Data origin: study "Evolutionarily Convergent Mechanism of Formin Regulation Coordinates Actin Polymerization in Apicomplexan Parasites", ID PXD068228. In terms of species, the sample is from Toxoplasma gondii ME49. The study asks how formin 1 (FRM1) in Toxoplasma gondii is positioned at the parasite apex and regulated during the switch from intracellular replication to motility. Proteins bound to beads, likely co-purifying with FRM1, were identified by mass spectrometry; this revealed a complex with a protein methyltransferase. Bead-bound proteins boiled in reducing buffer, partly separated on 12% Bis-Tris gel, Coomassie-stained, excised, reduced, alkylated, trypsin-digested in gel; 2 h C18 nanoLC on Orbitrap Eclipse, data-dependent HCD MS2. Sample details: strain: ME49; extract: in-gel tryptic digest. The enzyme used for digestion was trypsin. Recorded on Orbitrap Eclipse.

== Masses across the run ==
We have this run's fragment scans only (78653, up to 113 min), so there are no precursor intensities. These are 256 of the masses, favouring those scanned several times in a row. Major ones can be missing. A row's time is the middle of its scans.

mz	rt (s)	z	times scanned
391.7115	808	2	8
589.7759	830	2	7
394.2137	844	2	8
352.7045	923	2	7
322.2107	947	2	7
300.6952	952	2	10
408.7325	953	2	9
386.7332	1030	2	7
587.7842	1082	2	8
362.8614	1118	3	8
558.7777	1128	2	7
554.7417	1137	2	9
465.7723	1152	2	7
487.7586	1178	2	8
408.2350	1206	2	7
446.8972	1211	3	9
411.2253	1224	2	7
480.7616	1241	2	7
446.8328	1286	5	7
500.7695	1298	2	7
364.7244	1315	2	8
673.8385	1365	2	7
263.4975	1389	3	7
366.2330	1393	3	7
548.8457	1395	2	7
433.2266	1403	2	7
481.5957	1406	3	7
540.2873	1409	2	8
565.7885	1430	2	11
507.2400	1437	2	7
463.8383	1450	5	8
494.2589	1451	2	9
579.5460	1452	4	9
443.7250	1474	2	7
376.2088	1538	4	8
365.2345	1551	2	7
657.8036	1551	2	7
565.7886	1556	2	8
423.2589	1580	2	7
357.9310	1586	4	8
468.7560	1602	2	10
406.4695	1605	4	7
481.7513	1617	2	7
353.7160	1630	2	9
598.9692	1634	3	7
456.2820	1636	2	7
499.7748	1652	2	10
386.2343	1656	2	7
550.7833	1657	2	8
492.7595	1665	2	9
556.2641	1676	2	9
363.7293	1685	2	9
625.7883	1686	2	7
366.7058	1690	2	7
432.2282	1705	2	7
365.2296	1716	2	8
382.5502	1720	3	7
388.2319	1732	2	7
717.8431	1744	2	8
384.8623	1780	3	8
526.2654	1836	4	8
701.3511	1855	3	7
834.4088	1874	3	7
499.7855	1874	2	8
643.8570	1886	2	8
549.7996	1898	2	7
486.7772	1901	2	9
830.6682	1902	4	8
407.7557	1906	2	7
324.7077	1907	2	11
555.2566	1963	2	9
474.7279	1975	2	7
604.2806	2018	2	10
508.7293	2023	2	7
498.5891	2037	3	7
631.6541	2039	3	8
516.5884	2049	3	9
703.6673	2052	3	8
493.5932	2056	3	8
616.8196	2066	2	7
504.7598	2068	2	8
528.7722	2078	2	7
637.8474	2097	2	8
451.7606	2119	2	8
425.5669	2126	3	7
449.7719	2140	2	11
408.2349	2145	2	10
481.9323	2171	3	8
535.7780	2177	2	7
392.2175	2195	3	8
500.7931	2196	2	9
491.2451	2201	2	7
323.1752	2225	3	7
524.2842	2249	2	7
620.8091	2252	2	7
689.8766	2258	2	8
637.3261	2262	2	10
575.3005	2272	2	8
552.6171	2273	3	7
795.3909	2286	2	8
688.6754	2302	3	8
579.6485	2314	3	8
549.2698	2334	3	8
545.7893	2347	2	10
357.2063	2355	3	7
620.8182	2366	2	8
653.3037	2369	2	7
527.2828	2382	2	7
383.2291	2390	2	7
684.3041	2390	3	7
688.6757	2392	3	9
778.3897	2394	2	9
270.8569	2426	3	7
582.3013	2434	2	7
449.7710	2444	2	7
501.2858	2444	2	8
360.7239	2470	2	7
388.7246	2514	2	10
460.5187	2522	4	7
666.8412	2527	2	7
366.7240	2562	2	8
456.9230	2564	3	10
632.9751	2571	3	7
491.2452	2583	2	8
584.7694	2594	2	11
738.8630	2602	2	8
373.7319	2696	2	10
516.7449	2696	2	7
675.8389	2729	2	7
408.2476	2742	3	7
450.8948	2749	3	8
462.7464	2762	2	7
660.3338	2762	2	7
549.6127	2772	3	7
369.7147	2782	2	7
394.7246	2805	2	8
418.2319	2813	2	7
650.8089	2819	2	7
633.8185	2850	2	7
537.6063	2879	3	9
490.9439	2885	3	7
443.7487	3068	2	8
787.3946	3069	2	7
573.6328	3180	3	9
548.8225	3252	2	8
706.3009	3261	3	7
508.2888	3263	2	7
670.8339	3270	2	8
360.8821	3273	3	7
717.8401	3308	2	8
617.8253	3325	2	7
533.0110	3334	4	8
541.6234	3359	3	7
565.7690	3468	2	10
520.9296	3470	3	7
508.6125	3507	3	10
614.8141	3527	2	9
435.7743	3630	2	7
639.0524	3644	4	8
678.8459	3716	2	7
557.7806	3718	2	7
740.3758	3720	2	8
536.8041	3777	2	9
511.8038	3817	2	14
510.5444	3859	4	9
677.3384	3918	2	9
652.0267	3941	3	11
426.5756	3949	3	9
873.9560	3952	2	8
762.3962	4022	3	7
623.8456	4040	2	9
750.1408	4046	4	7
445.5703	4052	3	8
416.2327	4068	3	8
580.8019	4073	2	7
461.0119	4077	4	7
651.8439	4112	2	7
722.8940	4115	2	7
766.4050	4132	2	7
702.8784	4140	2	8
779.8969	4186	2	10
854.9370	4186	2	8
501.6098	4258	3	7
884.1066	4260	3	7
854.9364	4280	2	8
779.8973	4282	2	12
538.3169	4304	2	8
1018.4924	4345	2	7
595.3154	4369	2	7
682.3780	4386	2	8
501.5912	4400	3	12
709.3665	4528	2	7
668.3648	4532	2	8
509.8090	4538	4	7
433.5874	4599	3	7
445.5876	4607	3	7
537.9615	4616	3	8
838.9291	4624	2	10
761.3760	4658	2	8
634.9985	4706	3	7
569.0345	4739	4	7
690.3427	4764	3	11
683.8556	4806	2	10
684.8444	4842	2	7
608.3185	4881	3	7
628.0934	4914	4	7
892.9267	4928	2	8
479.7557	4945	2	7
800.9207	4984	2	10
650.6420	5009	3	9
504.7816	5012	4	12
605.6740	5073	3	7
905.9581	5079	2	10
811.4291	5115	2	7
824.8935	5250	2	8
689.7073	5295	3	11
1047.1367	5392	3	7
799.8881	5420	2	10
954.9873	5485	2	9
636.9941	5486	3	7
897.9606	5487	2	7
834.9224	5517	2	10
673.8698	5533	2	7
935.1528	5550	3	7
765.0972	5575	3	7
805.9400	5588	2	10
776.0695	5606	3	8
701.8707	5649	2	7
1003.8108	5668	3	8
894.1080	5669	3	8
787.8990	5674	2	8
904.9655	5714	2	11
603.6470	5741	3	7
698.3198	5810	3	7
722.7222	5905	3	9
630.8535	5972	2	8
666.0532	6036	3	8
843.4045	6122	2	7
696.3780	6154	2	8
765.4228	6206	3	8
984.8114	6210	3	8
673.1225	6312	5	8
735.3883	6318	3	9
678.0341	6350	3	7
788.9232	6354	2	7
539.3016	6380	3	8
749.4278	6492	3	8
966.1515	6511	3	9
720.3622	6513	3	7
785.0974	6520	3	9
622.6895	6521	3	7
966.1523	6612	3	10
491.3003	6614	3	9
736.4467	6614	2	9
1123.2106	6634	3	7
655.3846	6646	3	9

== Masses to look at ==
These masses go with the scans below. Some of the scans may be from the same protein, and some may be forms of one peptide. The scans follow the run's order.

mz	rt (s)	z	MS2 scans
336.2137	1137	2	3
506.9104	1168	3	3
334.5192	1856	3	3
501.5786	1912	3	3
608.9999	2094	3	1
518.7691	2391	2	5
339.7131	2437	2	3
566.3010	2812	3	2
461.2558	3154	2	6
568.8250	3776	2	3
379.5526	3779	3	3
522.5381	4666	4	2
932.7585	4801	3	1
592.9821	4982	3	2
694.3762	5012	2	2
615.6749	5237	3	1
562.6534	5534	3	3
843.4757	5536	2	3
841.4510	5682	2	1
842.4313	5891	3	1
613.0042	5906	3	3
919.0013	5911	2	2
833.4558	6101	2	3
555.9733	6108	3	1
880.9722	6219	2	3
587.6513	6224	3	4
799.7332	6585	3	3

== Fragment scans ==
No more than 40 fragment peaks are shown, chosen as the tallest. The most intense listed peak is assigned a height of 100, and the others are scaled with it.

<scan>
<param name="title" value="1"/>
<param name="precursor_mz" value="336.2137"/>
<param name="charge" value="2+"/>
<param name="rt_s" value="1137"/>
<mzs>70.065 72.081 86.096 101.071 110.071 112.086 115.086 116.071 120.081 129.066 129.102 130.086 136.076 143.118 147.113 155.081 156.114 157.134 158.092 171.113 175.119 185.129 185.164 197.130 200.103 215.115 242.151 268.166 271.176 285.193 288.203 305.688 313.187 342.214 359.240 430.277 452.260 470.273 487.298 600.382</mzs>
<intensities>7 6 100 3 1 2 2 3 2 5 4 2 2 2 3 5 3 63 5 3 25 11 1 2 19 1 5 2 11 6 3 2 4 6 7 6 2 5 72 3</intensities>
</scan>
Putative IDs: {"ALGAAIR": "almost certain, 99%"}
Source protein: Nucleolar protein 5, putative (TGME49_205510, S8F8S4)
Matched peaks:
  86.096 immonium L/I
  487.298 y5
  157.134 a2
  175.119 y1
  200.103 internal GAA
  185.129 b2
  271.176 y2-NH3
  359.240 y3
  430.277 y4
  285.193 a4
  342.214 y3-NH3
  129.066 internal GA
  158.092 y1-NH3
  242.151 b3
  470.273 y5-NH3
  313.187 b4
  600.382 y6
  101.071 internal GA-CO
  288.203 y2
  171.113 internal LG
  112.086 immonium R-NH3
  143.118 internal LG-CO

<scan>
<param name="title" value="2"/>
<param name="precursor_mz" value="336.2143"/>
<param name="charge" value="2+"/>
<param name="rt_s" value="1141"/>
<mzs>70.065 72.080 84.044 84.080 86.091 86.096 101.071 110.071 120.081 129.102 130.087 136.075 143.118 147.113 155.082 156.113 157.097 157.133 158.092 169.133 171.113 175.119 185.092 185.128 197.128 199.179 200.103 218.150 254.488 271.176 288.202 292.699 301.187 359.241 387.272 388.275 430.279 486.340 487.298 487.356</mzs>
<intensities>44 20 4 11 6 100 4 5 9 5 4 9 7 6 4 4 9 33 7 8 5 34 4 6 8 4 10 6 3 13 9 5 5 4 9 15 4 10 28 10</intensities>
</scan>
Same precursor as scan 1 and at about the same time. Recurring here: that scan's b2, y1, y2, y3, y4 and y5.
Putative IDs: {"ALGAAIR": "almost certain, 98%"}
Source protein: Nucleolar protein 5, putative (TGME49_205510, S8F8S4)
Matched peaks:
  86.096 immonium L/I
  175.119 y1
  157.133 a2
  487.298 y5
  271.176 y2-NH3
  200.103 internal GAA
  288.202 y2
  158.092 y1-NH3
  143.118 internal LG-CO
  185.128 b2
  171.113 internal LG
  359.241 y3
  430.279 y4

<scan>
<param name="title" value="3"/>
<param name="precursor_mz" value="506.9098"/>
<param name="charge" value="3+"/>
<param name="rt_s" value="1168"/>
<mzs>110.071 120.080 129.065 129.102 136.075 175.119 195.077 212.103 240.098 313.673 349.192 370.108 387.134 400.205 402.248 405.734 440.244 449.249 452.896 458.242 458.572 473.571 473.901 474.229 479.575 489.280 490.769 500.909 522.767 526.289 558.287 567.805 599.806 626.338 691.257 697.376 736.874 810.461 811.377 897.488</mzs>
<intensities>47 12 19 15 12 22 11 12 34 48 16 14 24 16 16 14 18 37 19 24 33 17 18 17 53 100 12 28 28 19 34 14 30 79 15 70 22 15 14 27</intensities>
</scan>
Putative IDs: {"QQM[Oxidation]AM[Oxidation]SLAHSLNR": "almost certain, 99%"}
Source protein: Nucleolar protein 5, putative (TGME49_205510, S8F8S4)
Matched peaks:
  489.280 y4
  626.338 y5
  697.376 y6
  313.673 y5^2
  110.071 immonium H
  449.249 y8^2
  240.098 b2-NH3
  558.287 y10^2
  522.767 y9^2
  500.909 parent-H2O^3
  897.488 y8
  387.134 b3-NH3
  175.119 y1
  526.289 y10-CH4SO^2
  440.244 y8-H2O^2
  402.248 y3
  349.192 y6^2
  810.461 y7
  691.257 b6-H2O
  405.734 y7^2
  490.769 y9-CH4SO^2

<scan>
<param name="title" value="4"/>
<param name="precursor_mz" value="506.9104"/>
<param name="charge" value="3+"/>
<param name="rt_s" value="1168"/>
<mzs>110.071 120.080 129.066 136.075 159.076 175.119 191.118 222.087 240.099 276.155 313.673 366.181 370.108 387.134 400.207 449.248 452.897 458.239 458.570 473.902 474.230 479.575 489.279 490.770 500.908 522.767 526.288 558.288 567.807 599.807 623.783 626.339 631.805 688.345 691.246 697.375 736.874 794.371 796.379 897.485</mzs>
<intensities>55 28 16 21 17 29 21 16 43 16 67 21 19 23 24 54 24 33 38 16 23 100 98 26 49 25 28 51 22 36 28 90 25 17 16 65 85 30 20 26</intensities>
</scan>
The same precursor as scan 3 and at about the same time. Recurring here: scan 3's y4, y5, y5^2, y6, y8, y8^2, y9^2 and y10^2.
Putative IDs: {"QQM[Oxidation]AM[Oxidation]SLAHSLNR": "almost certain, 99%"}
Source protein: Nucleolar protein 5, putative (TGME49_205510, S8F8S4)
Matched peaks:
  489.279 y4
  626.339 y5
  313.673 y5^2
  697.375 y6
  110.071 immonium H
  449.248 y8^2
  558.288 y10^2
  500.908 parent-H2O^3
  240.099 b2-NH3
  599.807 y11-CH4SO^2
  175.119 y1
  526.288 y10-CH4SO^2
  490.770 y9-CH4SO^2
  897.485 y8
  522.767 y9^2
  631.805 y11^2
  387.134 b3-NH3

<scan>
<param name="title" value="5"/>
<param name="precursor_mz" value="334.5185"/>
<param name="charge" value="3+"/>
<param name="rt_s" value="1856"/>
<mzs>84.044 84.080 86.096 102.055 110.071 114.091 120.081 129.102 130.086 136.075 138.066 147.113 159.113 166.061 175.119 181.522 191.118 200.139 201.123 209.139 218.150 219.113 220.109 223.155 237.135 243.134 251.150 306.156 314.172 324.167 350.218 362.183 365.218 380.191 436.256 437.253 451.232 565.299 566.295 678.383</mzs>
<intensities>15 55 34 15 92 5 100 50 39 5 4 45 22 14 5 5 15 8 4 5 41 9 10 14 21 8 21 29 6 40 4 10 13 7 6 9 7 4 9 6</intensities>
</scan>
Putative IDs: {"SVHLEAFAK": "almost certain, 99%"}
Source protein: Nucleolar protein 5, putative (TGME49_205510, S8F8S4)
Matched peaks:
  120.081 immonium F
  110.071 immonium H
  84.080 immonium K-NH3
  129.102 y1-H2O
  147.113 y1
  218.150 y2
  324.167 b3
  130.086 y1-NH3
  86.096 immonium L/I
  306.156 b3-H2O
  159.113 a2
  251.150 internal HL
  237.135 internal VH
  102.055 immonium E
  84.044 immonium E-H2O
  191.118 internal AF-CO
  223.155 internal HL-CO
  365.218 y3
  362.183 internal HLE-H2O
  437.253 b4
  219.113 internal AF
  566.295 b5
  243.134 internal LE
  200.139 y2-H2O
  380.191 internal HLE
  451.232 internal HLEA
  314.172 internal LEA
  436.256 y4
  678.383 y6
  209.139 internal VH-CO
  565.299 y5
  350.218 internal VHL
  201.123 y2-NH3

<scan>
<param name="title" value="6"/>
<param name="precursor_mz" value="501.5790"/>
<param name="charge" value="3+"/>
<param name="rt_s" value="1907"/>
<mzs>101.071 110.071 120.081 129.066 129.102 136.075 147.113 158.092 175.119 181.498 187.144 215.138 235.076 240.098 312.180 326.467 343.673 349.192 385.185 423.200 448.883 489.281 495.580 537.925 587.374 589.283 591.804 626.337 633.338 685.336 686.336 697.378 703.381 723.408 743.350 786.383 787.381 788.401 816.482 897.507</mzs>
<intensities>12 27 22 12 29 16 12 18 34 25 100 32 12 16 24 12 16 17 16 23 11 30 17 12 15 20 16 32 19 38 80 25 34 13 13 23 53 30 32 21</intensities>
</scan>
Against scan 3, the neutral mass is about 15.99 Da lighter. Shared peaks include scan 3's y1, y4, y5, y6, y6^2 and y8.
Putative IDs: {"QQMAM[Oxidation]SLAHSLNR": "about even, 55%", "QQM[Oxidation]AMSLAHSLNR": "less likely, 35%"}
Localization is not certain.
Source protein: Nucleolar protein 5, putative (TGME49_205510, S8F8S4)
Matched peaks for the leading candidate:
  175.119 y1
  626.337 y5
  489.281 y4
  110.071 immonium H
  697.378 y6
  897.507 y8
  158.092 y1-NH3
  495.580 parent-H2O^3
  349.192 y6^2
  240.098 b2-NH3
  101.071 a1

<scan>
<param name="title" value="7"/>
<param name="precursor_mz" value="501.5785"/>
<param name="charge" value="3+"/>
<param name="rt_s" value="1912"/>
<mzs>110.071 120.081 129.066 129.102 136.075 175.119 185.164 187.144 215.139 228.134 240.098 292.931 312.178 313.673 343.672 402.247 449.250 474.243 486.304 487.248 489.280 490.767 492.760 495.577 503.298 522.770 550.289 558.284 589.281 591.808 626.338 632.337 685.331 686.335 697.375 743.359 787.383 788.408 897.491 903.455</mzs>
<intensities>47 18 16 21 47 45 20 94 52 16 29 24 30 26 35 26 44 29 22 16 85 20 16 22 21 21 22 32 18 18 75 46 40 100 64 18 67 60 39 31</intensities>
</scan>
Compared with scan 3, this peptide measures about 15.99 Da lighter. The peaks in common include scan 3's y4, y5, y5^2, y6, y8, y8^2, y9^2 and y10^2.
Putative IDs: {"QQMAM[Oxidation]SLAHSLNR": "highly likely, 85%", "QQM[Oxidation]AMSLAHSLNR": "less likely, 10%"}
Localization is not certain.
Source protein: Nucleolar protein 5, putative (TGME49_205510, S8F8S4)
Matched peaks for the leading candidate:
  489.280 y4
  626.338 y5
  697.375 y6
  110.071 immonium H
  175.119 y1
  449.250 y8^2
  897.491 y8
  558.284 y10^2
  240.098 b2-NH3
  313.673 y5^2
  402.247 y3
  495.577 parent-H2O^3
  522.770 y9^2
  490.767 y9-CH4SO^2

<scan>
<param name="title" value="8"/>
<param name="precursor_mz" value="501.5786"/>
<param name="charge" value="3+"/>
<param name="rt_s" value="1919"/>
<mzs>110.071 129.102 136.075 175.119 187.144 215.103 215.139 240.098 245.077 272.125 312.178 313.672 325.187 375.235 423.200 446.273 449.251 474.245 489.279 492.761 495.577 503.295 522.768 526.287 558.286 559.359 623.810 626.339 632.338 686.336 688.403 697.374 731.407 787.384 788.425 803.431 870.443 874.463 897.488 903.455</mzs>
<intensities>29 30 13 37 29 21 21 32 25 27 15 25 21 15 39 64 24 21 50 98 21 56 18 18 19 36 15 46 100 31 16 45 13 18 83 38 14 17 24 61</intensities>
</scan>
The same precursor as scan 7 and at about the same time. Shared peaks include scan 7's y4, y5, y5^2, y6, y8, y8^2, y9^2 and y10^2.
Putative IDs: {"QQMAM[Oxidation]SLAHSLNR": "almost certain, 99%"}
Source protein: Nucleolar protein 5, putative (TGME49_205510, S8F8S4)
Matched peaks:
  489.279 y4
  626.339 y5
  697.374 y6
  175.119 y1
  240.098 b2-NH3
  110.071 immonium H
  313.672 y5^2
  449.251 y8^2
  897.488 y8
  495.577 parent-H2O^3
  558.286 y10^2
  526.287 y10-CH4SO^2
  522.768 y9^2
  623.810 y11^2
Probable co-eluting peptide: QADEIASLR/2 at m/z 501.76, with y3 375.235, y4 446.273, y5 559.359, y6 688.403, y7 803.431, y8 874.463

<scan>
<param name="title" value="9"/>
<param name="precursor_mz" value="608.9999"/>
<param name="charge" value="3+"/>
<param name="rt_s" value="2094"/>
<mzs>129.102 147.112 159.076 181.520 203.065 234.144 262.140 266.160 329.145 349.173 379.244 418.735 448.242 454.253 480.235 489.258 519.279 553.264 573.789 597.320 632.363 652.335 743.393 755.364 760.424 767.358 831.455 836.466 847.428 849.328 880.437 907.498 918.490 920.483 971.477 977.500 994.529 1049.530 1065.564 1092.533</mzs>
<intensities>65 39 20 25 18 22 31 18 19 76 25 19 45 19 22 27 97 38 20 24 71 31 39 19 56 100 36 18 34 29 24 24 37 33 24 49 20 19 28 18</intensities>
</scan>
Putative IDs: {"KHLLQTDASAQLAVSDK": "almost certain, 99%"}
Source protein: Nucleolar protein 5, putative (TGME49_205510, S8F8S4)
Matched peaks:
  519.279 y5
  349.173 y3
  632.363 y6
  129.102 y1-H2O
  760.424 y7
  977.500 b9-NH3
  448.242 y4
  147.112 y1
  743.393 y7-NH3
  918.490 y9
  831.455 y8
  262.140 y2
  1065.564 b10
  489.258 b9-NH3^2
  379.244 b3
  907.498 b8
  597.320 b11^2
  994.529 b9
  159.076 internal AS
  418.735 b7^2
  454.253 b8^2
  836.466 b7
  266.160 b2
  203.065 internal SD

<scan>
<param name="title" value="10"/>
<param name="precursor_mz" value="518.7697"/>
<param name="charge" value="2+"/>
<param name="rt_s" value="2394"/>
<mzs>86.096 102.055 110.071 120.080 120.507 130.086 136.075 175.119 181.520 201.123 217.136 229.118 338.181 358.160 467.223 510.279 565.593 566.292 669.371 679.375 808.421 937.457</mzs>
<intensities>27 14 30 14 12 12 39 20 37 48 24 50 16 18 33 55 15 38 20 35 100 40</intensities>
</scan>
Putative IDs: {"VEELVEYR": "almost certain, 99%"}
Source protein: Nucleolar protein 5, putative (TGME49_205510, S8F8S4)
Matched peaks:
  808.421 y6
  229.118 b2
  201.123 a2
  937.457 y7
  136.075 immonium Y
  566.292 y4
  679.375 y5
  467.223 y3
  86.096 immonium L/I
  175.119 y1
  358.160 b3
  338.181 y2
  102.055 immonium E

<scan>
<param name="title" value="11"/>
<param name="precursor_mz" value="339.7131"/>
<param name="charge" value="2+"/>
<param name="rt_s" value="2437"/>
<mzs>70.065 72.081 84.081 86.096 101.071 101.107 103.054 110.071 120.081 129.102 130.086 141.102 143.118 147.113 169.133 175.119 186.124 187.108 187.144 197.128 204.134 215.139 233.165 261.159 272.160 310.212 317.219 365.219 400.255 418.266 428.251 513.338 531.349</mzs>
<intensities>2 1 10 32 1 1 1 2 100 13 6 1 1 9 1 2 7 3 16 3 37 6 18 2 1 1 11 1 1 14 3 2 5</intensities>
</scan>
Putative IDs: unknown

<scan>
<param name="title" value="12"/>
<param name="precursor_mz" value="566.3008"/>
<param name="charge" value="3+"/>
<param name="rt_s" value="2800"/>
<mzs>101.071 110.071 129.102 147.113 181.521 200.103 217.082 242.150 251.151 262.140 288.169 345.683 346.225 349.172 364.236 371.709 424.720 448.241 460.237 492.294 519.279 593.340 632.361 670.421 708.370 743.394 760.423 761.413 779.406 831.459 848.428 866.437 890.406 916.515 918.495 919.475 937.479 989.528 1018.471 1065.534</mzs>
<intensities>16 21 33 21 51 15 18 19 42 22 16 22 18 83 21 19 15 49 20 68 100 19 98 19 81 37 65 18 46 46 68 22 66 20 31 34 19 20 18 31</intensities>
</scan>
Compared with scan 9, this peptide measures about 128.10 Da lighter. Recurring here: scan 9's y2, y3, y4, y5, y6, y7, y8 and y9. Moved by the same mass: scan 9's b3 to 251.151 (b2 here), b7 to 708.370 (b6 here), b8 to 779.406 (b7 here), b9 to 866.437 (b8 here), b10 to 937.479 (b9 here).
Putative IDs: {"HLLQTDASAQLAVSDK": "almost certain, 99%"}
Source protein: Nucleolar protein 5, putative (TGME49_205510, S8F8S4)
Matched peaks:
  519.279 y5
  632.361 y6
  349.172 y3
  708.370 b6
  492.294 b4
  848.428 b8-H2O
  760.423 y7
  448.241 y4
  831.459 y8
  779.406 b7
  251.151 b2
  743.394 y7-NH3
  129.102 y1-H2O
  918.495 y9
  1065.534 b10
  262.140 y2
  345.683 b6-H2O^2
  866.437 b8
  364.236 b3
  110.071 immonium H
  147.113 y1
  460.237 b9-H2O^2
  989.528 y10
  593.340 b5
  371.709 y7-H2O^2
  937.479 b9
  242.150 internal LQ
  346.225 b3-H2O
  217.082 internal TD
  288.169 b5-H2O^2
  101.071 immonium Q
  424.720 b8-H2O^2
  200.103 internal AQ

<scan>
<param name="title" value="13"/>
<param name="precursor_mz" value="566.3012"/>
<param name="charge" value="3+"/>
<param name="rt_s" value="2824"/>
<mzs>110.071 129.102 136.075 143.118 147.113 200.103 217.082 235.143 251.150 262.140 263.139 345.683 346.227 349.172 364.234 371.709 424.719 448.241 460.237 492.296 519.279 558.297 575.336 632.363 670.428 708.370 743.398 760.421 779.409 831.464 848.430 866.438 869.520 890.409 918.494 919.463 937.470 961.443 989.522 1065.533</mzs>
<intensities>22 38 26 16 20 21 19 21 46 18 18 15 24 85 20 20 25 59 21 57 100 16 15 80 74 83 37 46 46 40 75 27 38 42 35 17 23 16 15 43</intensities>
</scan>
Same precursor as scan 12 and at about the same time. Recurring here: that scan's y3, y4, y5, y6, y7, y8, y9 and y10.
Putative IDs: {"HLLQTDASAQLAVSDK": "almost certain, 99%"}
Source protein: Nucleolar protein 5, putative (TGME49_205510, S8F8S4)
Matched peaks:
  519.279 y5
  349.172 y3
  708.370 b6
  632.363 y6
  848.430 b8-H2O
  448.241 y4
  492.296 b4
  760.421 y7
  779.409 b7
  251.150 b2
  1065.533 b10
  831.464 y8
  129.102 y1-H2O
  743.398 y7-NH3
  918.494 y9
  866.438 b8
  424.719 b8-H2O^2
  346.227 b3-H2O
  937.470 b9
  110.071 immonium H
  200.103 internal AQ
  460.237 b9-H2O^2
  364.234 b3
  147.113 y1
  371.709 y7-H2O^2
  217.082 internal TD
  262.140 y2
  919.463 b9-H2O
  575.336 b5-H2O
  345.683 b6-H2O^2
  989.522 y10

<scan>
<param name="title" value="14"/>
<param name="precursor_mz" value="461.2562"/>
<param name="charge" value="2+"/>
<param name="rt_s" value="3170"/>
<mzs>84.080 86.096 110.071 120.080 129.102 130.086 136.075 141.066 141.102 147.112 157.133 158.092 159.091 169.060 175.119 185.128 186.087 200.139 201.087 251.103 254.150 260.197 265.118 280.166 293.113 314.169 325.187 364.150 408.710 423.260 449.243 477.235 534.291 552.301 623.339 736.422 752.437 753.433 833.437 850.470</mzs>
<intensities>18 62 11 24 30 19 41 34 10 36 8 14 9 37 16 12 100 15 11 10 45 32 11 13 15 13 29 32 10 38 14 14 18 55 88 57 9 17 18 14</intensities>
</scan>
Putative IDs: {"ANLAEYLK": "almost certain, 99%"}
Source protein: Nucleolar protein 5, putative (TGME49_205510, S8F8S4)
Matched peaks:
  186.087 b2
  623.339 y5
  86.096 immonium L/I
  736.422 y6
  552.301 y4
  136.075 immonium Y
  423.260 y3
  169.060 b2-NH3
  147.112 y1
  260.197 y2
  364.150 internal AEY
  129.102 y1-H2O
  130.086 y1-NH3
  534.291 y4-H2O
  833.437 y7-NH3
  84.080 immonium K-NH3
  293.113 internal EY
  477.235 internal LAEY
  850.470 y7
  158.092 a2
  314.169 internal LAE
  185.128 internal LA
  265.118 internal EY-CO
  201.087 internal AE
  157.133 internal LA-CO

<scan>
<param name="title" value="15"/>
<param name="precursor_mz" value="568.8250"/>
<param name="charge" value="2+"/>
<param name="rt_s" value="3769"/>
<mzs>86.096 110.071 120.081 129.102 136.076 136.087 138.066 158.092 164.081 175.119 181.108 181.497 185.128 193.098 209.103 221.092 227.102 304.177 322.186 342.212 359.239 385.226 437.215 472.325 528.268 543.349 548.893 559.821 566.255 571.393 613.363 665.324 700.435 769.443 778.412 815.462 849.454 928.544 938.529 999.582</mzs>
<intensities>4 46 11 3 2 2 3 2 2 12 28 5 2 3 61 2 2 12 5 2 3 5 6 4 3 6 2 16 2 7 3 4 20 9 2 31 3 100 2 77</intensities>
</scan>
Putative IDs: {"HALDEVLALR": "almost certain, 99%"}
Source protein: Nucleolar protein 5, putative (TGME49_205510, S8F8S4)
Matched peaks:
  928.544 y8
  999.582 y9
  209.103 b2
  110.071 immonium H
  815.462 y7
  181.108 a2
  700.435 y6
  559.821 parent-H2O^2
  304.177 b3-H2O
  175.119 y1
  571.393 y5
  437.215 b4
  322.186 b3
  472.325 y4
  665.324 b6
  86.096 immonium L/I
  849.454 b8
  359.239 y3
  158.092 y1-NH3
  566.255 b5
  778.412 b7
  342.212 y3-NH3
  185.128 internal AL

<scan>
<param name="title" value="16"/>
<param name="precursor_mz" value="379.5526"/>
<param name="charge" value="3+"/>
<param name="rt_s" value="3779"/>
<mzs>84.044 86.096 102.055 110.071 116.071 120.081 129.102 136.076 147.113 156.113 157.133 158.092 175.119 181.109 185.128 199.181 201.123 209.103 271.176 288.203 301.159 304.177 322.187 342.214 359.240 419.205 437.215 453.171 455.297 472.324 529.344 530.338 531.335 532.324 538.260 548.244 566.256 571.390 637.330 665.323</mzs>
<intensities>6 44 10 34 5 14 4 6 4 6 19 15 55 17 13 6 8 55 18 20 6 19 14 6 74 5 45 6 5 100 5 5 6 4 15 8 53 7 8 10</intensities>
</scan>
Same neutral mass as scan 15, at another charge and at about the same time. Recurring here: that scan's b3, b4, b5, b6, y1, y3, y4 and y5.
Putative IDs: {"HALDEVLALR": "almost certain, 99%"}
Source protein: Nucleolar protein 5, putative (TGME49_205510, S8F8S4)
Matched peaks:
  472.324 y4
  359.240 y3
  209.103 b2
  175.119 y1
  566.256 b5
  437.215 b4
  86.096 immonium L/I
  110.071 immonium H
  288.203 y2
  157.133 internal AL-CO
  304.177 b3-H2O
  271.176 y2-NH3
  181.109 a2
  538.260 a5
  158.092 y1-NH3
  322.187 b3
  185.128 internal AL
  665.323 b6
  102.055 immonium E
  548.244 b5-H2O
  637.330 a6
  571.390 y5
  342.214 y3-NH3
  84.044 immonium E-H2O
  419.205 b4-H2O
  455.297 y4-NH3

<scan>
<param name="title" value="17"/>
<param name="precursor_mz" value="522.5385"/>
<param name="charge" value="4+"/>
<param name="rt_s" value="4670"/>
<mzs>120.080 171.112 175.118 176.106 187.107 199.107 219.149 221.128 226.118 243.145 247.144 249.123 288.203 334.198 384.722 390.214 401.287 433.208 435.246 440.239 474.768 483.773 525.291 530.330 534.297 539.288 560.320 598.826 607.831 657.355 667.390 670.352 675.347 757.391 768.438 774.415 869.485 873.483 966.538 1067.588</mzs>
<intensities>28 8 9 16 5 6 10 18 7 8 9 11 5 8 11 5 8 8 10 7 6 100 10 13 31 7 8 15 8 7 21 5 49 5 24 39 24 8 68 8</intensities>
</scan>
Putative IDs: {"NKFGIDVVFTPTTHEIIR": "almost certain, 99%"}
Source protein: Nucleolar protein 5, putative (TGME49_205510, S8F8S4)
Matched peaks:
  483.773 y8^2
  966.538 y8
  675.347 b6
  774.415 b7
  534.297 y9^2
  120.080 immonium F
  869.485 y7
  768.438 y6
  667.390 y5
  221.128 internal FT-CO
  598.826 y10-H2O^2
  530.330 y4
  249.123 internal FT
  384.722 y6^2
  219.149 internal VF-CO
  525.291 y9-H2O^2
  435.246 y7^2
  175.118 y1
  247.144 internal VF
  873.483 b8
  171.112 internal GI
  243.145 b2
  1067.588 y9
  607.831 y10^2
  334.198 y5^2
  560.320 b5
  433.208 internal FGID
  401.287 y3
  226.118 b2-NH3
  474.768 y8-H2O^2
  199.107 internal TP
  390.214 b3
  757.391 b7-NH3
  288.203 y2

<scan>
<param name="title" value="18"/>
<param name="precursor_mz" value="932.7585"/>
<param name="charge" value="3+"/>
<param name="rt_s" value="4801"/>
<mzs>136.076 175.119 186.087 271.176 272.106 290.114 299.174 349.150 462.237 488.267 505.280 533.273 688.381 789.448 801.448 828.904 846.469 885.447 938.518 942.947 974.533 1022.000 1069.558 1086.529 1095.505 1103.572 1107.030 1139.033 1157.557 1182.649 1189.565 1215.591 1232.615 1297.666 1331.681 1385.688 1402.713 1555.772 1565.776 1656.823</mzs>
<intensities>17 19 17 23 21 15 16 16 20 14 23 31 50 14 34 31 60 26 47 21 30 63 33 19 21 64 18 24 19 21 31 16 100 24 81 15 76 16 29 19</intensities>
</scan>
Putative IDs: {"MSAETSM[Oxidation]GTDITEEDLMHINTLANR": "almost certain, 99%"}
Source protein: Nucleolar protein 5, putative (TGME49_205510, S8F8S4)
Matched peaks:
  1022.000 y18^2
  688.381 y6
  938.518 y8
  801.448 y7
  1069.558 y9
  1189.565 y21^2
  828.904 y14^2
  885.447 y15^2
  1139.033 y20^2
  1297.666 y11
  942.947 y16^2
  1095.505 y19^2
  272.106 b3-H2O
  1182.649 y10
  1157.557 y21-CH4SO^2
  175.119 y1
  1656.823 y14
  1107.030 y20-CH4SO^2
  186.087 internal AN
  1555.772 y13
  299.174 internal LAN
  290.114 b3

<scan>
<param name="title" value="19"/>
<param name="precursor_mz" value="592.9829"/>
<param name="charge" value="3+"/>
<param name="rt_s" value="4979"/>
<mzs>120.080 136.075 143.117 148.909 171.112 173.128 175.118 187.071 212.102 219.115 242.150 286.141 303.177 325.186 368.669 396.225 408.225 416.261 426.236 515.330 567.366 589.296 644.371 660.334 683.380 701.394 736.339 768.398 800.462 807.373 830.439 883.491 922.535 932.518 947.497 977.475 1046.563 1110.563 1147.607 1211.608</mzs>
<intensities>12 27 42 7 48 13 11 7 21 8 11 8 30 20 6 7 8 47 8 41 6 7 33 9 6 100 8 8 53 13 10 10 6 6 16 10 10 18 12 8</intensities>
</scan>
Putative IDs: {"AVAPNLTYM[Oxidation]VGEVIGAR": "almost certain, 99%"}
Source protein: Nucleolar protein 5, putative (TGME49_205510, S8F8S4)
Matched peaks:
  701.394 y7
  800.462 y8
  171.112 b2
  416.261 y4
  143.117 a2
  515.330 y5
  644.371 y6
  303.177 y3
  136.075 immonium Y
  212.102 internal PN
  325.186 internal PNL
  1110.563 y10
  947.497 y9
  1147.607 y11-CH4SO
  242.150 b3
  175.118 y1
  1046.563 y10-CH4SO
  977.475 b9
  830.439 b8
  426.236 internal PNLT
  768.398 y14^2
  1211.608 y11
  286.141 internal VGE
  589.296 internal PNLTY
  187.071 internal GE
  396.225 internal APNL
  683.380 y7-H2O

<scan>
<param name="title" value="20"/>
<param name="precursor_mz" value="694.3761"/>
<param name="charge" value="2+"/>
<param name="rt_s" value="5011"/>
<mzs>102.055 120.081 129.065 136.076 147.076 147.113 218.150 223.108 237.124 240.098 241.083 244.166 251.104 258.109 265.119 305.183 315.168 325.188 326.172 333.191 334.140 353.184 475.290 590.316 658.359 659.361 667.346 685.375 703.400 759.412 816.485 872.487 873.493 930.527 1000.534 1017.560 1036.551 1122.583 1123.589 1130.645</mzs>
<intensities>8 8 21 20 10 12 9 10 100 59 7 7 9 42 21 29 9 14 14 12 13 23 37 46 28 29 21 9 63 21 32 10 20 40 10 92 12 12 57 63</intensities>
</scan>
Putative IDs: {"EQLSNLLDGLSAK": "almost certain, 99%"}
Source protein: Nucleolar protein 5, putative (TGME49_205510, S8F8S4)
Matched peaks:
  1017.560 y10
  1130.645 y11
  703.400 y7
  240.098 b2-H2O
  590.316 y6
  258.109 b2
  930.527 y9
  475.290 y5
  816.485 y8
  305.183 y3
  353.184 b3-H2O
  667.346 b6-H2O
  147.113 y1
  1000.534 y10-NH3
  315.168 internal LSN
  218.150 y2
  685.375 parent-H2O^2
  102.055 a1
  241.083 b2-NH3

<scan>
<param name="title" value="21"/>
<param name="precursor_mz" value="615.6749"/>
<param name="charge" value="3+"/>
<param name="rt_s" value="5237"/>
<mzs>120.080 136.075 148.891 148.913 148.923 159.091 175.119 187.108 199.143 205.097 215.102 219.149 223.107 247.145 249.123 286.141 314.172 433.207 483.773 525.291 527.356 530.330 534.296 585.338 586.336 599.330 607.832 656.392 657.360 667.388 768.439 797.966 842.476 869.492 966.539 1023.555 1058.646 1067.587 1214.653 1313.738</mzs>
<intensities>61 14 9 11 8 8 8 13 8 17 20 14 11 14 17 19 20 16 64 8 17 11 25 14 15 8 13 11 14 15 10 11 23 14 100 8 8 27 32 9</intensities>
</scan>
Relative to scan 17, this peptide measures about 242.12 Da lighter. Shared peaks include that scan's y5, y6, y7, y8, y8^2, y9, y9^2 and y10^2.
Putative IDs: {"FGIDVVFTPTTHEIIR": "highly likely, 90%"}
Source protein: Nucleolar protein 5, putative (TGME49_205510, S8F8S4)
Matched peaks:
  966.539 y8
  483.773 y8^2
  120.080 immonium F
  1214.653 y10
  1067.587 y9
  534.296 y9^2
  215.102 internal DV
  314.172 internal DVV
  286.141 internal GID
  249.123 internal FT
  205.097 b2
  433.207 b4
  667.388 y5
  247.145 internal VF
  219.149 internal VF-CO
  657.360 y11^2
  869.492 y7
  187.108 internal DV-CO
  607.832 y10^2
  530.330 y4
  768.439 y6
  1313.738 y11
  199.143 internal VV
  175.119 y1
  525.291 y9-H2O^2

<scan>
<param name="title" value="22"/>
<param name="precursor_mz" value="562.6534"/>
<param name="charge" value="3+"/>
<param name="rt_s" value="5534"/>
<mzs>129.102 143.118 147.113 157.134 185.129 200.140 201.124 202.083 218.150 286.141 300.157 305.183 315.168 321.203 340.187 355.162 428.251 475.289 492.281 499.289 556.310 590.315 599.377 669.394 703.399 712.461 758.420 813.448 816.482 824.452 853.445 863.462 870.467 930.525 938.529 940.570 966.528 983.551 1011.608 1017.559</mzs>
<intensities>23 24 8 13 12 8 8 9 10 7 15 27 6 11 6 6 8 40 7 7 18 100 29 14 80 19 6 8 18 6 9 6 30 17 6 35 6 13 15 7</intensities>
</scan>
Against scan 20, this peptide measures about 298.20 Da heavier. The peaks in common include that scan's y2, y3, y5, y6, y7, y8, y9 and y10. Moved by the same mass: scan 20's b2 to 556.310 (b5 here).
Putative IDs: {"GIKEQLSNLLDGLSAK": "almost certain, 99%"}
Source protein: Nucleolar protein 5, putative (TGME49_205510, S8F8S4)
Matched peaks:
  590.315 y6
  703.399 y7
  475.289 y5
  870.467 b8
  305.183 y3
  143.118 a2
  129.102 y1-H2O
  816.482 y8
  556.310 b5
  930.525 y9
  669.394 b6
  983.551 b9
  218.150 y2
  853.445 b8-NH3
  202.083 internal SN
  147.113 y1
  200.140 y2-H2O
  428.251 b4
  201.124 y2-NH3
  499.289 internal IKEQ
  286.141 internal LDG
  492.281 b9^2
  1017.559 y10
  758.420 y14^2
  966.528 b9-NH3
  315.168 internal LSN

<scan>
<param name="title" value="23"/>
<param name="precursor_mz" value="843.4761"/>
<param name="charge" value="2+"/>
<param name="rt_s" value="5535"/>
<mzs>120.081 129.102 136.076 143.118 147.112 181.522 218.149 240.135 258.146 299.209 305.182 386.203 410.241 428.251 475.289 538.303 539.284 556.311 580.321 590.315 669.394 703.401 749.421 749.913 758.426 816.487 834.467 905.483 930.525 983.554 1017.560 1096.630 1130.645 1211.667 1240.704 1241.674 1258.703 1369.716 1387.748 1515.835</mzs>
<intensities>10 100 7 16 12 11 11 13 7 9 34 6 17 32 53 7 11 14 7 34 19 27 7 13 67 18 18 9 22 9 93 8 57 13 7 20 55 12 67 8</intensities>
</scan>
Same neutral mass as scan 22, in a different charge state and at about the same time. Recurring here: that scan's y3, y5, y6, y7, y8, y9, y10 and y14^2.
Putative IDs: {"GIKEQLSNLLDGLSAK": "almost certain, 99%"}
Source protein: Nucleolar protein 5, putative (TGME49_205510, S8F8S4)
Matched peaks:
  129.102 y1-H2O
  1017.560 y10
  1387.748 y13
  758.426 y14^2
  1130.645 y11
  1258.703 y12
  475.289 y5
  590.315 y6
  305.182 y3
  428.251 b4
  703.401 y7
  930.525 y9
  1241.674 y12-NH3
  669.394 b6
  834.467 parent-H2O^2
  816.487 y8
  410.241 b4-H2O
  143.118 a2
  556.311 b5
  1211.667 b11
  749.913 y14-NH3^2
  240.135 internal KE-H2O
  147.112 y1
  539.284 b5-NH3
  218.149 y2
  299.209 b3
  983.554 b9
  1096.630 b10
  1515.835 y14
  258.146 internal KE
  749.421 y14-H2O^2
  1240.704 y12-H2O
  538.303 b5-H2O
  386.203 internal KEQ

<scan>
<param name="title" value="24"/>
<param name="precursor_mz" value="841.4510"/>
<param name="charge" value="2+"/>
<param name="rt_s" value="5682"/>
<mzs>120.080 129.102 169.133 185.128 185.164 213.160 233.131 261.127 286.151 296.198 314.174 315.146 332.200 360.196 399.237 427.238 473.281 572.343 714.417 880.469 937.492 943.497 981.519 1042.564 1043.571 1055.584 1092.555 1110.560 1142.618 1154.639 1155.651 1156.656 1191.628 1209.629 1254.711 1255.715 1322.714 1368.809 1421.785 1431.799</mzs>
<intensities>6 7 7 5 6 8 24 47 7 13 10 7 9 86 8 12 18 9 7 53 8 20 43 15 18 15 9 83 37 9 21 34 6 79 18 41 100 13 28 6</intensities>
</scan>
Putative IDs: {"M[Oxidation]LVLVETPAGYGLFR": "highly likely, 90%"}
Source protein: Nucleolar protein 5, putative (TGME49_205510, S8F8S4)
Matched peaks:
  1322.714 y12
  360.196 b3
  1110.560 y10
  1209.629 y11
  880.469 y8
  261.127 b2
  981.519 y9
  1421.785 y13
  233.131 a2
  473.281 b4
  296.198 b3-CH4SO
  1092.555 y10-H2O
  572.343 b5
  332.200 a3
  213.160 internal LV
  120.080 immonium F
  1191.628 y11-H2O
  185.164 internal LV-CO

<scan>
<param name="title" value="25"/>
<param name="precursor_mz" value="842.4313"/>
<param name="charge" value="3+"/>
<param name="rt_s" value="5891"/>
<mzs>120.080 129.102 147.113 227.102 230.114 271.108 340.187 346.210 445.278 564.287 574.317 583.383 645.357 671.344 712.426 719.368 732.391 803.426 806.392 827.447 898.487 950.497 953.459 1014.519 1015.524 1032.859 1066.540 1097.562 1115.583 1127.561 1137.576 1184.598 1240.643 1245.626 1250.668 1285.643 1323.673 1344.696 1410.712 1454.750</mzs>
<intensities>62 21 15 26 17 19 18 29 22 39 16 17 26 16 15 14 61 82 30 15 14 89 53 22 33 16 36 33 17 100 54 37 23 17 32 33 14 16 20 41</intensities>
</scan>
Putative IDs: {"KLLEVEDANDLTSFFASAEVAQK": "almost certain, 99%"}
Source protein: Nucleolar protein 5, putative (TGME49_205510, S8F8S4)
Matched peaks:
  1127.561 b10
  950.497 y9
  803.426 y8
  120.080 immonium F
  732.391 y7
  564.287 b10^2
  1184.598 y11
  1097.562 y10
  1285.643 y12
  346.210 y3
  645.357 y6
  1240.643 b11
  445.278 y4
  129.102 y1-H2O
  1410.712 b13-H2O
  230.114 internal ASA
  583.383 b5
  574.317 y5
  671.344 b12^2
  827.447 b7
  147.113 y1
  712.426 b6
  1323.673 b12-H2O
  898.487 b8

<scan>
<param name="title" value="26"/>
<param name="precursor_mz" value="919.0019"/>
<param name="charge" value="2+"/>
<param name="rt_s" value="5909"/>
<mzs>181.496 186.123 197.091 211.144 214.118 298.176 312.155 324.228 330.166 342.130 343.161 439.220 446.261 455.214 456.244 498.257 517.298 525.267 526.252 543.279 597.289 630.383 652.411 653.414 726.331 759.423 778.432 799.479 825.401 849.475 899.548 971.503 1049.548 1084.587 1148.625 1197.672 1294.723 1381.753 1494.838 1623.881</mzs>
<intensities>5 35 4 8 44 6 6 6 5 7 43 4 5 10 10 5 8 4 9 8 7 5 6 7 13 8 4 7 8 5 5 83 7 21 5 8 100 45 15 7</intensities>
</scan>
Putative IDs: {"NVELSPLLPDEIAAEVK": "almost certain, 99%"}
Source protein: Nucleolar protein 5, putative (TGME49_205510, S8F8S4)
Matched peaks:
  1294.723 y12
  971.503 y9
  1381.753 y13
  214.118 b2
  343.161 b3
  186.123 a2
  1084.587 y10
  1494.838 y14
  456.244 b4
  455.214 internal LPDE
  526.252 b5-NH3
  517.298 y5
  211.144 internal PL
  1197.672 y11
  543.279 b5
  759.423 y7
  597.289 internal PDEIAA
  1623.881 y15
  342.130 internal PDE
  324.228 internal PLL
  298.176 internal LSP
  312.155 internal ELS-H2O
  446.261 y4
  630.383 y6
  849.475 b8-NH3
  330.166 internal ELS
  197.091 b2-NH3
  525.267 b5-H2O
  439.220 b4-NH3

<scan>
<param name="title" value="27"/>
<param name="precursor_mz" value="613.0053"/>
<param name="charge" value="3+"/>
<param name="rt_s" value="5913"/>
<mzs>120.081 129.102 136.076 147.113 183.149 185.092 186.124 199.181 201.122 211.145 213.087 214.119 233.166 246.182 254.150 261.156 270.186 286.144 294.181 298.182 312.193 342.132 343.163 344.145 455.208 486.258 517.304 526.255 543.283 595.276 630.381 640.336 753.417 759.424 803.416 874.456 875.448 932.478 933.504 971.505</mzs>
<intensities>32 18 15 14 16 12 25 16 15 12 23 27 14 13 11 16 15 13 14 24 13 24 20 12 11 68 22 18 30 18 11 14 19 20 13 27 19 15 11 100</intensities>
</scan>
The same neutral mass as scan 26, in a different charge state and at about the same time. The peaks in common include that scan's b2, b3, b5, y5, y6, y7 and y9.
Putative IDs: {"NVELSPLLPDEIAAEVK": "almost certain, 99%"}
Source protein: Nucleolar protein 5, putative (TGME49_205510, S8F8S4)
Matched peaks:
  971.505 y9
  486.258 y9^2
  543.283 b5
  214.119 b2
  874.456 y8
  186.124 a2
  342.132 internal PDE
  213.087 internal PD
  517.304 y5
  343.163 b3
  759.424 y7
  753.417 b7
  526.255 b5-NH3
  129.102 y1-H2O
  183.149 internal PL-CO
  201.122 internal LS
  640.336 b6
  147.113 y1
  246.182 y2
  185.092 internal SP
  211.145 internal PL
  630.381 y6

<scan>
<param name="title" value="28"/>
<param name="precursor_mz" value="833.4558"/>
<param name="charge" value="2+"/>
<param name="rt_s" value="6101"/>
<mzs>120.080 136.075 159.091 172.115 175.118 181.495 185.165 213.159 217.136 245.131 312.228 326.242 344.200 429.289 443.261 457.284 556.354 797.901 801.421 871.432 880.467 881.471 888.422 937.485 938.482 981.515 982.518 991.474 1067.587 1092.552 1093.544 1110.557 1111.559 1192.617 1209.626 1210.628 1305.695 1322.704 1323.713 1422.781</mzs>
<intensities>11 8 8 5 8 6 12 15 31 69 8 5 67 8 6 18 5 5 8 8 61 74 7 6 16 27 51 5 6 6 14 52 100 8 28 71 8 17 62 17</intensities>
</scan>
Relative to scan 24, the neutral mass is about 15.99 Da lighter. Shared peaks include scan 24's y8, y9, y10, y11 and y12. Moved by the same mass: scan 24's b2 to 245.131, b3 to 344.200, b4 to 457.284, b5 to 556.354.
Putative IDs: {"MLVLVETPAGYGLFR": "almost certain, 99%"}
Source protein: Nucleolar protein 5, putative (TGME49_205510, S8F8S4)
Matched peaks:
  245.131 b2
  344.200 b3
  880.467 y8
  1110.557 y10
  217.136 a2
  1209.626 y11
  981.515 y9
  457.284 b4
  1322.704 y12
  213.159 internal LV
  185.165 internal LV-CO
  120.080 immonium F
  175.118 y1
  136.075 immonium Y
  429.289 a4
  1305.695 y12-NH3
  312.228 internal VLV
  1092.552 y10-H2O
  326.242 internal LVL
  556.354 b5

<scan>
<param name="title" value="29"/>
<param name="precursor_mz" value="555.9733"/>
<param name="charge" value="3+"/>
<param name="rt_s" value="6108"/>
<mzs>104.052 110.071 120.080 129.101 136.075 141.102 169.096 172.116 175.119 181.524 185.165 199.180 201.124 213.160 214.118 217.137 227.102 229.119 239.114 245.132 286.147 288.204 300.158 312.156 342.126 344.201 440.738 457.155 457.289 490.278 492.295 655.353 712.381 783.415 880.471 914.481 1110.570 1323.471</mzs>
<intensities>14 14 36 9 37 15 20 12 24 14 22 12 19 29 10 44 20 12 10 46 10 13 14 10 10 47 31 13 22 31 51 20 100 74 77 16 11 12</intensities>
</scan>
The same neutral mass as scan 28, at another charge and at about the same time. Shared peaks include that scan's b2, b3, b4, y1, y8 and y10.
Putative IDs: {"MLVLVETPAGYGLFR": "almost certain, 99%"}
Source protein: Nucleolar protein 5, putative (TGME49_205510, S8F8S4)
Matched peaks:
  712.381 y6
  880.471 y8
  783.415 y7
  492.295 y4
  344.201 b3
  245.132 b2
  217.137 a2
  136.075 immonium Y
  120.080 immonium F
  440.738 y8^2
  213.160 internal LV
  175.119 y1
  457.289 b4
  185.165 internal LV-CO
  655.353 y5
  169.096 internal PA
  201.124 internal VE-CO
  141.102 internal PA-CO
  104.052 immonium M
  229.119 internal VE
  1110.570 y10

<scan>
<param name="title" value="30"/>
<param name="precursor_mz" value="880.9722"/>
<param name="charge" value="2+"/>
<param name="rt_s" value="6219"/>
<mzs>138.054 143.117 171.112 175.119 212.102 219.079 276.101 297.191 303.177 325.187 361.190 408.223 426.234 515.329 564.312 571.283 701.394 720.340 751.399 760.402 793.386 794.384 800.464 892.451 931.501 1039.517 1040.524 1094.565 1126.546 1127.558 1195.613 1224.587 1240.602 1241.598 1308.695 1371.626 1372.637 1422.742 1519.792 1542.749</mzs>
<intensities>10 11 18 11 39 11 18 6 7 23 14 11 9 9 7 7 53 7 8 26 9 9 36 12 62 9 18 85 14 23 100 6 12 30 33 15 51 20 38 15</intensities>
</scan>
Against scan 19, the neutral mass is about 16.00 Da lighter. Recurring here: that scan's b2, y1, y3, y5, y7 and y8. Moved by the same mass, divided by the ion's charge: scan 19's y9 to 931.501, y10 to 1094.565, y11 to 1195.613, y14^2 to 760.402.
Putative IDs: {"AVAPNLTYMVGEVIGAR": "almost certain, 99%"}
Source protein: Nucleolar protein 5, putative (TGME49_205510, S8F8S4)
Matched peaks:
  1195.613 y11
  1094.565 y10
  931.501 y9
  701.394 y7
  212.102 internal PN
  1519.792 y14
  800.464 y8
  1308.695 y12
  760.402 y14^2
  325.187 internal PNL
  1422.742 y13
  171.112 b2
  175.119 y1
  143.117 a2
  515.329 y5
  426.234 internal PNLT
  751.399 y14-H2O^2
  720.340 internal PNLTYM
  303.177 y3

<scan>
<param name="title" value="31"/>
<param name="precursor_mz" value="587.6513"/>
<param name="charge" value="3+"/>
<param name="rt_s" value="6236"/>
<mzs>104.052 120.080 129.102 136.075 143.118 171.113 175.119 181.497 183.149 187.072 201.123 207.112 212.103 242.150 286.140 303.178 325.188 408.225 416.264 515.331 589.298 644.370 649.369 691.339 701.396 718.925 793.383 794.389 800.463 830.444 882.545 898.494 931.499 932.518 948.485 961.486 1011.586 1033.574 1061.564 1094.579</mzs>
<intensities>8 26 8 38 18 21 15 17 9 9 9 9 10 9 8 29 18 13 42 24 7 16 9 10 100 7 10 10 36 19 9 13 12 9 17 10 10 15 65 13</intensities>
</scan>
Same neutral mass as scan 30, at another charge and at about the same time. Recurring here: scan 30's b2, y1, y3, y5, y7, y8, y9 and y10.
Putative IDs: {"AVAPNLTYMVGEVIGAR": "almost certain, 99%"}
Source protein: Nucleolar protein 5, putative (TGME49_205510, S8F8S4)
Matched peaks:
  701.396 y7
  416.264 y4
  136.075 immonium Y
  800.463 y8
  303.178 y3
  515.331 y5
  171.113 b2
  830.444 b8
  143.118 a2
  325.188 internal PNL
  644.370 y6
  175.119 y1
  1094.579 y10
  931.499 y9
  961.486 b9
  212.103 internal PN
  187.072 internal GE
  649.369 b7-H2O
  242.150 b3
  286.140 internal VGE
  104.052 immonium M
  589.298 y11-H2O^2

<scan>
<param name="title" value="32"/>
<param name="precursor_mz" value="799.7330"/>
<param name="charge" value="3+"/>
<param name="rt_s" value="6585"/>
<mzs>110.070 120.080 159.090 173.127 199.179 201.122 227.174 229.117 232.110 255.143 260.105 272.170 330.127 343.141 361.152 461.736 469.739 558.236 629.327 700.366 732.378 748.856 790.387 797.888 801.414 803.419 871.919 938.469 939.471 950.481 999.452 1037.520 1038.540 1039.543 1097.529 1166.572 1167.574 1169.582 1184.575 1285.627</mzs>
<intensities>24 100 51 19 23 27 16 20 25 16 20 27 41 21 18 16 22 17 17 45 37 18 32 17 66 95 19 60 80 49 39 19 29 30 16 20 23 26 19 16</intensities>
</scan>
Relative to scan 25, this peptide measures about 128.09 Da lighter. Shared peaks include scan 25's y7, y8, y9, y11 and y12. Moved by the same mass: that scan's b10 to 999.452 (b9 here).
Putative IDs: {"LLEVEDANDLTSFFASAEVAQK": "highly likely, 90%"}
Source protein: Nucleolar protein 5, putative (TGME49_205510, S8F8S4)
Matched peaks:
  120.080 immonium F
  803.419 y8
  950.481 y9
  999.452 b9
  732.378 y7
  199.179 a2
  1167.574 y11-H2O+i
  1166.572 y11-H2O
  1184.575 y11
  748.856 y14-NH3^2
  227.174 b2
  1285.627 y12

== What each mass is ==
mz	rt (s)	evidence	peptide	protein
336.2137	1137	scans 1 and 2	ALGAAIR	Nucleolar protein 5, putative (S8F8S4)
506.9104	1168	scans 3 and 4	QQM[Oxidation]AM[Oxidation]SLAHSLNR	Nucleolar protein 5, putative (S8F8S4)
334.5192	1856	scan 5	SVHLEAFAK	Nucleolar protein 5, putative (S8F8S4)
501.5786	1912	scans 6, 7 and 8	QQMAM[Oxidation]SLAHSLNR	Nucleolar protein 5, putative (S8F8S4)
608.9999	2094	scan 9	KHLLQTDASAQLAVSDK	Nucleolar protein 5, putative (S8F8S4)
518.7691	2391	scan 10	VEELVEYR	Nucleolar protein 5, putative (S8F8S4)
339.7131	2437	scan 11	unlabelled	-
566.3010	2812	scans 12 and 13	HLLQTDASAQLAVSDK	Nucleolar protein 5, putative (S8F8S4)
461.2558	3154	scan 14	ANLAEYLK	Nucleolar protein 5, putative (S8F8S4)
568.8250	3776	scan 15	HALDEVLALR	Nucleolar protein 5, putative (S8F8S4)
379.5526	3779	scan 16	HALDEVLALR	Nucleolar protein 5, putative (S8F8S4)
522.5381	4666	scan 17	NKFGIDVVFTPTTHEIIR	Nucleolar protein 5, putative (S8F8S4)
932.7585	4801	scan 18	MSAETSM[Oxidation]GTDITEEDLMHINTLANR	Nucleolar protein 5, putative (S8F8S4)
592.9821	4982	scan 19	AVAPNLTYM[Oxidation]VGEVIGAR	Nucleolar protein 5, putative (S8F8S4)
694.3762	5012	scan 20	EQLSNLLDGLSAK	Nucleolar protein 5, putative (S8F8S4)
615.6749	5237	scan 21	FGIDVVFTPTTHEIIR	Nucleolar protein 5, putative (S8F8S4)
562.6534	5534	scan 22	GIKEQLSNLLDGLSAK	Nucleolar protein 5, putative (S8F8S4)
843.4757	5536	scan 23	GIKEQLSNLLDGLSAK	Nucleolar protein 5, putative (S8F8S4)
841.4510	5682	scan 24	M[Oxidation]LVLVETPAGYGLFR	Nucleolar protein 5, putative (S8F8S4)
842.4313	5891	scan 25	KLLEVEDANDLTSFFASAEVAQK	Nucleolar protein 5, putative (S8F8S4)
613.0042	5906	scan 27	NVELSPLLPDEIAAEVK	Nucleolar protein 5, putative (S8F8S4)
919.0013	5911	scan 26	NVELSPLLPDEIAAEVK	Nucleolar protein 5, putative (S8F8S4)
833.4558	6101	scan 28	MLVLVETPAGYGLFR	Nucleolar protein 5, putative (S8F8S4)
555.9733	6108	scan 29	MLVLVETPAGYGLFR	Nucleolar protein 5, putative (S8F8S4)
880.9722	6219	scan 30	AVAPNLTYMVGEVIGAR	Nucleolar protein 5, putative (S8F8S4)
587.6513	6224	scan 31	AVAPNLTYMVGEVIGAR	Nucleolar protein 5, putative (S8F8S4)
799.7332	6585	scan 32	LLEVEDANDLTSFFASAEVAQK	Nucleolar protein 5, putative (S8F8S4)

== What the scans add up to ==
- Scans 1, 2, 3, 4, 5, 6, 7, 8, 9, 10, 12, 13, 14, 15, 16, 17, 18, 19, 20, 21, 22, 23, 24, 25, 26, 27, 28, 29, 30, 31 and 32: 18 peptides of Nucleolar protein 5, putative (TGME49_205510, S8F8S4). These scans cover residues 1-15, 20-51, 57-66, 80-137, 140-152, 223-280 and 285-301 of its 490 residues.